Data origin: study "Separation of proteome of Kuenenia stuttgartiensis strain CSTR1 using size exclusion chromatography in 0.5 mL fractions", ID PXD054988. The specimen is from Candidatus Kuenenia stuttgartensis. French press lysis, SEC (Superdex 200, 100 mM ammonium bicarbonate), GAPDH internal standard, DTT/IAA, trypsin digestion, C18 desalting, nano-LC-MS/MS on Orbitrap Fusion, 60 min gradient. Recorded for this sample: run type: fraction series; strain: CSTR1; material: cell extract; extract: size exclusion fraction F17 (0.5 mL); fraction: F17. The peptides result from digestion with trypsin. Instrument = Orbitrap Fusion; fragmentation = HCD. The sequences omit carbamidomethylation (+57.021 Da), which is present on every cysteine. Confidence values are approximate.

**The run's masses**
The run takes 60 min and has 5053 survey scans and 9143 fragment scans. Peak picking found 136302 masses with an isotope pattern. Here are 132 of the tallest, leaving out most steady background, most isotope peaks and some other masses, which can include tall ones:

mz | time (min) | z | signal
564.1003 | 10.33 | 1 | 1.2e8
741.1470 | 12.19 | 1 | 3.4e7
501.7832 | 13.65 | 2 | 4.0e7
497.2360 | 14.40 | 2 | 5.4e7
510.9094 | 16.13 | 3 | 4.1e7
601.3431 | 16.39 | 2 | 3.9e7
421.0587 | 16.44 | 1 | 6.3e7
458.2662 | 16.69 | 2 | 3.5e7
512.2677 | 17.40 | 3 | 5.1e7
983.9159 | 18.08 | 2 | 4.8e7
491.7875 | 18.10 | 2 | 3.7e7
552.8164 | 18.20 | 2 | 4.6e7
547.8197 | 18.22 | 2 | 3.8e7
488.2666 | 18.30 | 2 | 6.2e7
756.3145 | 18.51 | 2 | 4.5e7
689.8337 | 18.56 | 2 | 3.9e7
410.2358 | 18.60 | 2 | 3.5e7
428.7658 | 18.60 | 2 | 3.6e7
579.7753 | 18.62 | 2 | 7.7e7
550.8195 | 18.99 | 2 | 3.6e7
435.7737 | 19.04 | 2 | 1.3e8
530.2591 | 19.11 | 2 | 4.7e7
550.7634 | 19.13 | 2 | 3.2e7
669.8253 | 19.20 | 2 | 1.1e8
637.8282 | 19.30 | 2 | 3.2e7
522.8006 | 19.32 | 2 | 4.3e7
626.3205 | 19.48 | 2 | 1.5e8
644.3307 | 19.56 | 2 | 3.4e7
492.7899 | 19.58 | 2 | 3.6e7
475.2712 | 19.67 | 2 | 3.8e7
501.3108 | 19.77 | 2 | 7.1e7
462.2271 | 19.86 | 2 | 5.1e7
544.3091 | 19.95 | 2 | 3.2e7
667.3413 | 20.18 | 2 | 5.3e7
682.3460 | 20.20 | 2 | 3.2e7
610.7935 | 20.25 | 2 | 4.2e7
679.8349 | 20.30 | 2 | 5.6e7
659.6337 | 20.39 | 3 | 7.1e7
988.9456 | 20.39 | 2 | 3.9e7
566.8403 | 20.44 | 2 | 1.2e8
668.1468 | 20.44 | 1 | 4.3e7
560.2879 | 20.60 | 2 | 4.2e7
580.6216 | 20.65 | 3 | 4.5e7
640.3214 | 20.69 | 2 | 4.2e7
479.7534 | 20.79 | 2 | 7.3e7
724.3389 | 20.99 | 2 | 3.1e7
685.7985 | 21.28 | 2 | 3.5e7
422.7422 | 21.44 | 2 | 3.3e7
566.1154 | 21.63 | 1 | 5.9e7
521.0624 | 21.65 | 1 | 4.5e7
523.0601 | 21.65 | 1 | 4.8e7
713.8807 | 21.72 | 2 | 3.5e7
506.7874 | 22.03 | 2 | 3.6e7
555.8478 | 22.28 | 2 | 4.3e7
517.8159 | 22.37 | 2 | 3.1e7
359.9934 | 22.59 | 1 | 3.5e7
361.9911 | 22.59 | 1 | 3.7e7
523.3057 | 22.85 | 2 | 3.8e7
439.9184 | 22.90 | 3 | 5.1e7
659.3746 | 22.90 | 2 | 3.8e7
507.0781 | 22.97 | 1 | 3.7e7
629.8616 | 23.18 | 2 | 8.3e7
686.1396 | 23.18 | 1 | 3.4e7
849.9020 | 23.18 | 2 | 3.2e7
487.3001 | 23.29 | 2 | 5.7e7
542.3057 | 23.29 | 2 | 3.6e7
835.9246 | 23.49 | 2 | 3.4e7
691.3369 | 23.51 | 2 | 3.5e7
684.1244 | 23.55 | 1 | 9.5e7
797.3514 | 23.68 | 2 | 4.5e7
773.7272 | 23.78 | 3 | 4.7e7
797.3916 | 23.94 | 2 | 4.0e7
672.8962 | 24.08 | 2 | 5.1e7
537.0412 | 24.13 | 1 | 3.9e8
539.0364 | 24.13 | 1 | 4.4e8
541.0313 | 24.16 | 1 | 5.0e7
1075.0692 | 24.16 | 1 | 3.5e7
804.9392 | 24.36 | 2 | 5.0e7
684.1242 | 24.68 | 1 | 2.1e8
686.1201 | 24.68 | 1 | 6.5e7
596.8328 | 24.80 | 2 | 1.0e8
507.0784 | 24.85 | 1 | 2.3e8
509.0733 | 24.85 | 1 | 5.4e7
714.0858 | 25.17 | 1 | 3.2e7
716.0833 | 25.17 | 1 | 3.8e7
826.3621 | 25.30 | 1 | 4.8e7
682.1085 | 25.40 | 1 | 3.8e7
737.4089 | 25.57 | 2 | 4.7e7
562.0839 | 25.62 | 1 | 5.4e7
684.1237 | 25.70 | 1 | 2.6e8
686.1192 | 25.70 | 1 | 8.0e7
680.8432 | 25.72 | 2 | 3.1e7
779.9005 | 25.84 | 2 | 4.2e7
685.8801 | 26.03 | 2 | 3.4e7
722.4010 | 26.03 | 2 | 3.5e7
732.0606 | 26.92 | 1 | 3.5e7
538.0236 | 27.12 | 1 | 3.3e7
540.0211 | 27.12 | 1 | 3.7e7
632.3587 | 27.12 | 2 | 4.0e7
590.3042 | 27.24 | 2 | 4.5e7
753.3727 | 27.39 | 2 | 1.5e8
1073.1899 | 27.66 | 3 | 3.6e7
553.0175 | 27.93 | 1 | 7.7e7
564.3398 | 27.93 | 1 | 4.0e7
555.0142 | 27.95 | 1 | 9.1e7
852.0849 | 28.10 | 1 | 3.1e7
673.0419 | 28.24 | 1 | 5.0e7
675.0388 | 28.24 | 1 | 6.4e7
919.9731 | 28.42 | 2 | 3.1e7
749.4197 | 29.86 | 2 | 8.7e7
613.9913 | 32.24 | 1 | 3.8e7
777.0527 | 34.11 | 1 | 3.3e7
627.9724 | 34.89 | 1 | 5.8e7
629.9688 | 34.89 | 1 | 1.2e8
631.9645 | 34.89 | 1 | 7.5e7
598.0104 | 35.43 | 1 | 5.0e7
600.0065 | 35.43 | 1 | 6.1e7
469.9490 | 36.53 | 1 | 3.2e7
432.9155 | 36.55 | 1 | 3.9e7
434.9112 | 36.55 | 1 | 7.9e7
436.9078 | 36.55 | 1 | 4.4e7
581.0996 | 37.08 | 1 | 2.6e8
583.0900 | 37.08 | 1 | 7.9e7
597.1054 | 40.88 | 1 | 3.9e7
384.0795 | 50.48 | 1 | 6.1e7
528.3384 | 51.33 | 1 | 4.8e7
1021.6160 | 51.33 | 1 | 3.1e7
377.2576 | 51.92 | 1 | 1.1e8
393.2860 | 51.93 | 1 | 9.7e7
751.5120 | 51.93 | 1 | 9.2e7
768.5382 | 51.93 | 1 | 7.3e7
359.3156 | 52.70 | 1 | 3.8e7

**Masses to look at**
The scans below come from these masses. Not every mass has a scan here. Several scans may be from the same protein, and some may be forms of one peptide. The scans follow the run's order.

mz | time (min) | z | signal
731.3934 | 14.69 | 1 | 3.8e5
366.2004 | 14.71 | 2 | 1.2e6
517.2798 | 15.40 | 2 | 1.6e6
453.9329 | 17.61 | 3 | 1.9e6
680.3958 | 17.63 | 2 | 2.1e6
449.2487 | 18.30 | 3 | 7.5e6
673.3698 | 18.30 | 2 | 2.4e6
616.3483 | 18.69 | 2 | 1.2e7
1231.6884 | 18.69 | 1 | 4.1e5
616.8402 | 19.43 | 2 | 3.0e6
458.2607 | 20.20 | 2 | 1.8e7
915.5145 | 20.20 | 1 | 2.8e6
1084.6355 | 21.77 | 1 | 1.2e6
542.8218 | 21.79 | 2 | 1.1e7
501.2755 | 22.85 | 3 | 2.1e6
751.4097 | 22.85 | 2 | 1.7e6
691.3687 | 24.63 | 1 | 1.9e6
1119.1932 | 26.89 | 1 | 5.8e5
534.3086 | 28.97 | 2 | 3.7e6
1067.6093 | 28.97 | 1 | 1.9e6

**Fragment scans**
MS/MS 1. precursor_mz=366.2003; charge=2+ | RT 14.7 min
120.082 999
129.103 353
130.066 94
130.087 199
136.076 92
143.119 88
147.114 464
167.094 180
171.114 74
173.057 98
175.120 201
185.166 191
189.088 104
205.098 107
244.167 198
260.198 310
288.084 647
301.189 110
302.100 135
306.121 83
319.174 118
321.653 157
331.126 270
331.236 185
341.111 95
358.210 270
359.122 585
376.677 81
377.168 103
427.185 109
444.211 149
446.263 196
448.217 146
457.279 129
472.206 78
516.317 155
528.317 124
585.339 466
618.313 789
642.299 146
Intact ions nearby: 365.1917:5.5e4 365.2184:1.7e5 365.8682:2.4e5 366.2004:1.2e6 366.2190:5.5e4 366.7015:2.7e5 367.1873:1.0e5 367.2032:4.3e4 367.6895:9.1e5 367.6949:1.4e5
Assignment: IGDDALK
Match confidence: 99%
Protein: peptidylprolyl isomerase (surA, Q1PW67, Kuenenia stuttgartiensis)
Fragment ions:
618.313	y6
288.084	int GDD
359.122	int GDDA
147.114	y1
129.103	y1-18
260.198	y2
130.087	y1-17
446.263	y4
331.236	y3
444.211	a5
302.100	int DDA
143.119	a2
472.206	b5
171.114	b2

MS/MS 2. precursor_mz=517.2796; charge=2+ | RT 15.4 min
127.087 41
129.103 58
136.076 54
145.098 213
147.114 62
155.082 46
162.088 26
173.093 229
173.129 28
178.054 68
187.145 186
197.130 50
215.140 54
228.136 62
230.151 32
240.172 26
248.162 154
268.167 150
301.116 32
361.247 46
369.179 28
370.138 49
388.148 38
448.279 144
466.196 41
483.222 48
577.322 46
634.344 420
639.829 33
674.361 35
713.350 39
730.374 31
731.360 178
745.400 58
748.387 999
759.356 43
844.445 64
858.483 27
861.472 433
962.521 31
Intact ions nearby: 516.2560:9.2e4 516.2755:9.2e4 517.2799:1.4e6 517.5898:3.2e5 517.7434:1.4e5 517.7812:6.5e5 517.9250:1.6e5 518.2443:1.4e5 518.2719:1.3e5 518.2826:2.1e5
Assignment: ATINGESITK
Match confidence: 99%
Protein: peptidylprolyl isomerase (surA, Q1PW67, Kuenenia stuttgartiensis)
Fragment ions:
748.387	y7
861.472	y8
634.344	y6
173.093	b2
145.098	a2
187.145	int TI-28
731.360	y7-17
248.162	y2
268.167	b3-18
448.279	y4
844.445	y8-17
228.136	int IN
147.114	y1
129.103	y1-18
215.140	int TI
197.130	int TI-18
577.322	y5
361.247	y3
155.082	b2-18
388.148	int NGES
230.151	y2-18
301.116	int NGE
962.521	y9
730.374	y7-18

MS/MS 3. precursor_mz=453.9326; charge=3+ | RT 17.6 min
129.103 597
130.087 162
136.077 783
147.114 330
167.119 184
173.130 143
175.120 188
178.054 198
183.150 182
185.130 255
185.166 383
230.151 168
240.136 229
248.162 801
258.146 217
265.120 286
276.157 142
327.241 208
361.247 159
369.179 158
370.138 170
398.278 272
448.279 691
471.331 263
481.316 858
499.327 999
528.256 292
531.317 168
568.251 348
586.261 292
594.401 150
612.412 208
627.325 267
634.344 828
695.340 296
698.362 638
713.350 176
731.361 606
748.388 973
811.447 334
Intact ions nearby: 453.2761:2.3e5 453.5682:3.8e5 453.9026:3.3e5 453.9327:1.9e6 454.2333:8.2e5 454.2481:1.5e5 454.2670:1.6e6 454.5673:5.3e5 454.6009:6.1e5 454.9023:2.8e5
Relative to scan 2, the neutral mass is about 326.23 Da heavier. Recurring here: that scan's y1, y2, y3, y4, y6 and y7. Moved by the same mass: scan 2's b2 to 499.327 (b5 here).
Assignment: KVVATINGESITK
Match confidence: 99%
Protein: peptidylprolyl isomerase (surA, Q1PW67, Kuenenia stuttgartiensis)
Fragment ions:
499.327	b5
748.388	y7
481.316	b5-18
634.344	y6
248.162	y2
448.279	y4
731.361	y7-17
129.103	y1-18
147.114	y1
398.278	b4
471.331	a5
612.412	b6
327.241	b3
230.151	y2-18
130.087	y1-17
361.247	y3
594.401	b6-18

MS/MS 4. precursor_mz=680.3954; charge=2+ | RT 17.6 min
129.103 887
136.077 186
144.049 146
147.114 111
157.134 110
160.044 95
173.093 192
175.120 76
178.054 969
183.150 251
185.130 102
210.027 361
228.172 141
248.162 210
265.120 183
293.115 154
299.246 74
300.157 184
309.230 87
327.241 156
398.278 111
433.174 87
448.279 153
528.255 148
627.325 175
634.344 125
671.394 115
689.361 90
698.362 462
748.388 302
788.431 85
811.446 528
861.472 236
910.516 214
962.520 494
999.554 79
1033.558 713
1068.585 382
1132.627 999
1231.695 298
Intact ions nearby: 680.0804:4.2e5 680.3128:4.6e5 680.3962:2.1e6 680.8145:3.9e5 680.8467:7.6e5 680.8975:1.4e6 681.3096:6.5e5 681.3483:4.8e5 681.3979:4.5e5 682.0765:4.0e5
The same neutral mass as scan 3, in a different charge state and at about the same time. The peaks in common include scan 3's b3, b4, y1, y2, y4, y6 and y7.
Assignment: KVVATINGESITK
Match confidence: 99%
Protein: peptidylprolyl isomerase (surA, Q1PW67, Kuenenia stuttgartiensis)
Fragment ions:
1132.627	y11
129.103	y1-18
1033.558	y10
962.520	y9
748.388	y7
1231.695	y12
861.472	y8
248.162	y2
173.093	int AT
327.241	b3
448.279	y4
228.172	b2
634.344	y6
671.394	precursor-18^2+
398.278	b4
147.114	y1
309.230	b3-18
999.554	b10
299.246	a3

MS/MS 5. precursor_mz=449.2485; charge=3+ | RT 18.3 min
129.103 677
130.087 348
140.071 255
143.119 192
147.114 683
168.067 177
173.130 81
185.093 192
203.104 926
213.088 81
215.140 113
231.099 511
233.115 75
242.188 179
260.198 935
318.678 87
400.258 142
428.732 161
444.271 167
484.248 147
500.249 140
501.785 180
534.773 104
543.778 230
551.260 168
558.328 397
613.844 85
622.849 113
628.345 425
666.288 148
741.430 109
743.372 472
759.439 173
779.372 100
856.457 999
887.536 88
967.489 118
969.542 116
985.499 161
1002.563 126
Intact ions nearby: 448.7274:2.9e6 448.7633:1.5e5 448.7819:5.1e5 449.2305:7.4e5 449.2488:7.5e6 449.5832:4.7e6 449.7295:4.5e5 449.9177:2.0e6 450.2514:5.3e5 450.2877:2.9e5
Assignment: TELDKVREDIK
Match confidence: 99%
Protein: peptidylprolyl isomerase (surA, Q1PW67, Kuenenia stuttgartiensis)
Fragment ions:
260.198	y2
203.104	a2
147.114	y1
129.103	y1-18
231.099	b2
558.328	y9^2+
130.087	y1-17
543.778	b9^2+
501.785	y8^2+
242.188	y2-18
759.439	y6
444.271	y7^2+
500.249	int VRED
1002.563	y8
622.849	y10^2+
741.430	y6-18
534.773	b9-18^2+
887.536	y7
613.844	y10-18^2+
213.088	b2-18

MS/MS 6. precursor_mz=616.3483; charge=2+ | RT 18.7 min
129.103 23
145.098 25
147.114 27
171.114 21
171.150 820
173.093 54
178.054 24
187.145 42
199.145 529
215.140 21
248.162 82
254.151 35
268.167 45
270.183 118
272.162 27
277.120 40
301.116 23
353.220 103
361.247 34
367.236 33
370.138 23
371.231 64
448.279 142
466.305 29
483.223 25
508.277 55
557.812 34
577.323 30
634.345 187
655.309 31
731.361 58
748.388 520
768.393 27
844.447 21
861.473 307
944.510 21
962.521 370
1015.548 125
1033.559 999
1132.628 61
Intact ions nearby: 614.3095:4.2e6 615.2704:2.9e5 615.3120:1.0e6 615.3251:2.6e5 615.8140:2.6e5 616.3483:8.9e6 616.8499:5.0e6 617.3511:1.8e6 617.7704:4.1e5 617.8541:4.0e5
Relative to scan 3, the neutral mass is about 128.09 Da lighter. Recurring here: that scan's y1, y2, y3, y4, y6 and y7. Shifted by that mass: scan 3's b3 to 199.145 (b2 here), b4 to 270.183 (b3 here), b5 to 371.231 (b4 here).
Assignment: VVATINGESITK
Match confidence: 99%
Protein: peptidylprolyl isomerase (surA, Q1PW67, Kuenenia stuttgartiensis)
Fragment ions:
1033.559	y10
171.150	a2
199.145	b2
748.388	y7
962.521	y9
861.473	y8
634.345	y6
448.279	y4
1015.548	y10-18
270.183	b3
353.220	b4-18
248.162	y2
371.231	b4
1132.628	y11
731.361	y7-17
508.277	y10-18^2+
173.093	int AT
187.145	int TI-28
254.151	int VAT-18
557.812	y11-18^2+
361.247	y3
577.323	y5
466.305	b5-18
147.114	y1
272.162	int VAT
145.098	int AT-28
301.116	int NGE
129.103	y1-18
844.447	y8-17
171.114	int VA
215.140	int TI
944.510	y9-18

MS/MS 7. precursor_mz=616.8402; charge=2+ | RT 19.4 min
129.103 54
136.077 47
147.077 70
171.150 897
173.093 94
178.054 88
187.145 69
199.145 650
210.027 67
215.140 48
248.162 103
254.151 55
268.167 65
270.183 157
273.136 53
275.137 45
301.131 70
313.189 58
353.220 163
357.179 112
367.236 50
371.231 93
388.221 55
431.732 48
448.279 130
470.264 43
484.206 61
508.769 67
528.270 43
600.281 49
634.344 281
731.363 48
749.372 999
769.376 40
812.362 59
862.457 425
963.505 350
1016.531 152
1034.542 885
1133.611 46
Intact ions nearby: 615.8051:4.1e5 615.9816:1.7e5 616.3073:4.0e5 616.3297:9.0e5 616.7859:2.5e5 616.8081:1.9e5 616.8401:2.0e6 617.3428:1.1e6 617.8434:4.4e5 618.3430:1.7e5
Against scan 6, the neutral mass is about 0.98 Da heavier. Recurring here: scan 6's b2, b3, b4, y2, y4 and y6. Shifted by that mass: that scan's y7 to 749.372, y8 to 862.457, y9 to 963.505, y10 to 1034.542, y11 to 1133.611.
Assignment: VVATIN(deam)GESITK
Match confidence: 99%
Protein: peptidylprolyl isomerase (surA, Q1PW67, Kuenenia stuttgartiensis)
Fragment ions:
749.372	y7
171.150	a2
1034.542	y10
199.145	b2
862.457	y8
963.505	y9
634.344	y6
353.220	b4-18
270.183	b3
1016.531	y10-18
448.279	y4
248.162	y2
173.093	int AT
371.231	b4
187.145	int TI-28
508.769	y10-18^2+
129.103	y1-18
215.140	int TI
731.363	y7-18
431.732	y8^2+
1133.611	y11

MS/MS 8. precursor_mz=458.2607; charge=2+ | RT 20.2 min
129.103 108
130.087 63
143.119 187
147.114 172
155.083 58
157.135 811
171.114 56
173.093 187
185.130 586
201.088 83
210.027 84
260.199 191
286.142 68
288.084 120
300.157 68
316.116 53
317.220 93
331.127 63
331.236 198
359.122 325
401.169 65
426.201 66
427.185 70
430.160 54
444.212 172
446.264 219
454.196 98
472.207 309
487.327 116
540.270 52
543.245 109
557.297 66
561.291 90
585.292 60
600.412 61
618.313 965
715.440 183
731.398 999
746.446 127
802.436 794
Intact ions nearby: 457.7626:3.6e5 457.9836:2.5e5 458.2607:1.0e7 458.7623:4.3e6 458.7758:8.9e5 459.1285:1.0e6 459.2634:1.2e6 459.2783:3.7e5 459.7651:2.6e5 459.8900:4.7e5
Relative to scan 1, the neutral mass is about 184.12 Da heavier. Recurring here: scan 1's y1, y2, y3, y4 and y6.
Assignment: IAIGDDALK
Match confidence: 99%
Protein: peptidylprolyl isomerase (surA, Q1PW67, Kuenenia stuttgartiensis)
Fragment ions:
731.398	y7
618.313	y6
157.135	a2
802.436	y8
185.130	b2
359.122	int GDDA
446.264	y4
331.236	y3
260.199	y2
143.119	int IG-28
147.114	y1
288.084	int GDD
129.103	y1-18
561.291	y5
286.142	int IGD
300.157	int DAL
557.297	a6
401.169	int IGDD
130.087	y1-17
585.292	b6
171.114	int IG

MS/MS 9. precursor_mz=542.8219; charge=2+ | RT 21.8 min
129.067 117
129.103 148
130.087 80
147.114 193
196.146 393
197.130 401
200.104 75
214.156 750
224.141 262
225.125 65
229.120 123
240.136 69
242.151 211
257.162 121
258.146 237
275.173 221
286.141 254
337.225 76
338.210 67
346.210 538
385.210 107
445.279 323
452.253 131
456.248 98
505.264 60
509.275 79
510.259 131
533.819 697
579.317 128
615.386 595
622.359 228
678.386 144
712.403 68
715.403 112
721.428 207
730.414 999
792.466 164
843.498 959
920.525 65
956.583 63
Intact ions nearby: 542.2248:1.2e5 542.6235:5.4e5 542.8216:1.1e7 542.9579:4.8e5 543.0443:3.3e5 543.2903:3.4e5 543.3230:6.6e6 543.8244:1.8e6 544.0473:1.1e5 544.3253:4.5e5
Assignment: QIIDGLVAQK
Match confidence: 99%
Protein: peptidylprolyl isomerase (surA, Q1PW67, Kuenenia stuttgartiensis)
Fragment ions:
730.414	y7
843.498	y8
214.156	a2
533.819	precursor-18^2+
615.386	y6
346.210	y3
445.279	y4
224.141	b2-18
286.141	int IDG
258.146	y2-17
622.359	b6-18
275.173	y2
242.151	b2
721.428	b7-18
147.114	y1
792.466	b8-18
129.103	y1-18
452.253	b4-18
510.259	b5-17
229.120	int ID
257.162	y2-18
385.210	int DGLV
130.087	y1-17
509.275	b5-18
337.225	b3-18
200.104	int AQ
712.403	y7-18
338.210	b3-17
225.125	b2-17
920.525	b9-18
956.583	y9

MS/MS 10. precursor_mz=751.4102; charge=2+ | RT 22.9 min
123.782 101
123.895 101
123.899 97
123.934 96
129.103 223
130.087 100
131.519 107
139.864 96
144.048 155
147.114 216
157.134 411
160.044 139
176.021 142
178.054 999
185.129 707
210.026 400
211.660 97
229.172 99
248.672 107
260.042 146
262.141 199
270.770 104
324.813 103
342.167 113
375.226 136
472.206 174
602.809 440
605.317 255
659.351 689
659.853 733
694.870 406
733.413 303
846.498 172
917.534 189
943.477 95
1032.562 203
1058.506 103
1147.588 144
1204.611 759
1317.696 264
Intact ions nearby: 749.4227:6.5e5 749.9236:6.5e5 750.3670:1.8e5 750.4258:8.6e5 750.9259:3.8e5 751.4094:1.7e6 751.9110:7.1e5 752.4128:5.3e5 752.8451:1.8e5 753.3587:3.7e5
Relative to scan 8, the neutral mass is about 586.30 Da heavier. The peaks in common include scan 8's b2 and y1. Moved by the same mass: that scan's y2 to 846.498 (y7 here), y3 to 917.534 (y8 here), y4 to 1032.562 (y9 here), y5 to 1147.588 (y10 here), y6 to 1204.611 (y11 here).
Assignment: IAIGDDALKTELDK
Match confidence: 99%
Protein: peptidylprolyl isomerase (surA, Q1PW67, Kuenenia stuttgartiensis)
Fragment ions:
1204.611	y11
659.853	y12^2+ 13C
185.129	b2
659.351	y12^2+
602.809	y11^2+
157.134	a2
694.870	y13^2+
733.413	y6
1317.696	y12
605.317	y5
129.103	y1-18
147.114	y1
1032.562	y9
262.141	y2
917.534	y8
846.498	y7
1147.588	y10
375.226	y3
130.087	y1-17

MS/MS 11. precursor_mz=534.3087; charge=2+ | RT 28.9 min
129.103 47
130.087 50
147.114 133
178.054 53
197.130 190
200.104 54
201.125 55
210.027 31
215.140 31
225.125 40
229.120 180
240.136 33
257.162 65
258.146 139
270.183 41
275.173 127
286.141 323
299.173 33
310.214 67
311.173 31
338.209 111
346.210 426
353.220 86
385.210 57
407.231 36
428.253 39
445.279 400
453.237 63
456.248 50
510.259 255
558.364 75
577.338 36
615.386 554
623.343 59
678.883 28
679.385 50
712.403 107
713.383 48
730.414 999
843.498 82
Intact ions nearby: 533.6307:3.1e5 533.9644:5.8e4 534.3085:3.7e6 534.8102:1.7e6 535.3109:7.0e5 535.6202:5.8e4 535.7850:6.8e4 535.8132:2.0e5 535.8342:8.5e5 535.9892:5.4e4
Relative to scan 9, this peptide measures about 17.03 Da lighter. Shared peaks include scan 9's y1, y2, y3, y4, y6, y7 and y8. Moved by the same mass: scan 9's b2 to 225.125.
Assignment: (pyro)-QIIDGLVAQK
Match confidence: 99%
Protein: peptidylprolyl isomerase (surA, Q1PW67, Kuenenia stuttgartiensis)
Fragment ions:
730.414	y7
615.386	y6
346.210	y3
445.279	y4
286.141	int IDG
510.259	b5
197.130	a2
229.120	int ID
258.146	y2-17
147.114	y1
275.173	y2
338.209	b3
712.403	y7-18
843.498	y8
558.364	y5
310.214	a3
257.162	y2-18
453.237	b4
623.343	b6
385.210	int DGLV
201.125	int ID-28
200.104	int AQ
130.087	y1-17
713.383	y7-17
129.103	y1-18
270.183	int GLV
225.125	b2
428.253	y4-17
299.173	int VAQ

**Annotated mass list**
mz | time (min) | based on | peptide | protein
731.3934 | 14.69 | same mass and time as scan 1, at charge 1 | IGDDALK | surA
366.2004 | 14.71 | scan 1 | IGDDALK | surA
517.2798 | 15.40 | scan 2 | ATINGESITK | surA
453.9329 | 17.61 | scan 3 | KVVATINGESITK | surA
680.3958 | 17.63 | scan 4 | KVVATINGESITK | surA
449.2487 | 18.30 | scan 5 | TELDKVREDIK | surA
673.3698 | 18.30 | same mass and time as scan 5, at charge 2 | TELDKVREDIK | surA
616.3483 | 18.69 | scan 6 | VVATINGESITK | surA
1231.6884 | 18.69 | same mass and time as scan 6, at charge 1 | VVATINGESITK | surA
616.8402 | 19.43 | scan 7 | VVATIN(deam)GESITK | surA
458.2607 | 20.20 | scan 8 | IAIGDDALK | surA
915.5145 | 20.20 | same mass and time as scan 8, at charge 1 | IAIGDDALK | surA
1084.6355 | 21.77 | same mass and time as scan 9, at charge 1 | QIIDGLVAQK | surA
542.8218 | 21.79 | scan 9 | QIIDGLVAQK | surA
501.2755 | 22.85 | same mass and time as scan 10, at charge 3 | IAIGDDALKTELDK | surA
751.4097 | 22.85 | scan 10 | IAIGDDALKTELDK | surA
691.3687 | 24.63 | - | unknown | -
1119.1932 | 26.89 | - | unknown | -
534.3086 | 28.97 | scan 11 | (pyro)-QIIDGLVAQK | surA
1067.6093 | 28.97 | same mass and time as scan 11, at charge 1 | (pyro)-QIIDGLVAQK | surA

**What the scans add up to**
- Scans 1, 2, 3, 4, 5, 6, 7, 8, 9, 10 and 11: 8 peptides of peptidylprolyl isomerase (surA, Q1PW67, Kuenenia stuttgartiensis). These scans cover residues 53-65, 90-99 and 110-129 of its 333 residues.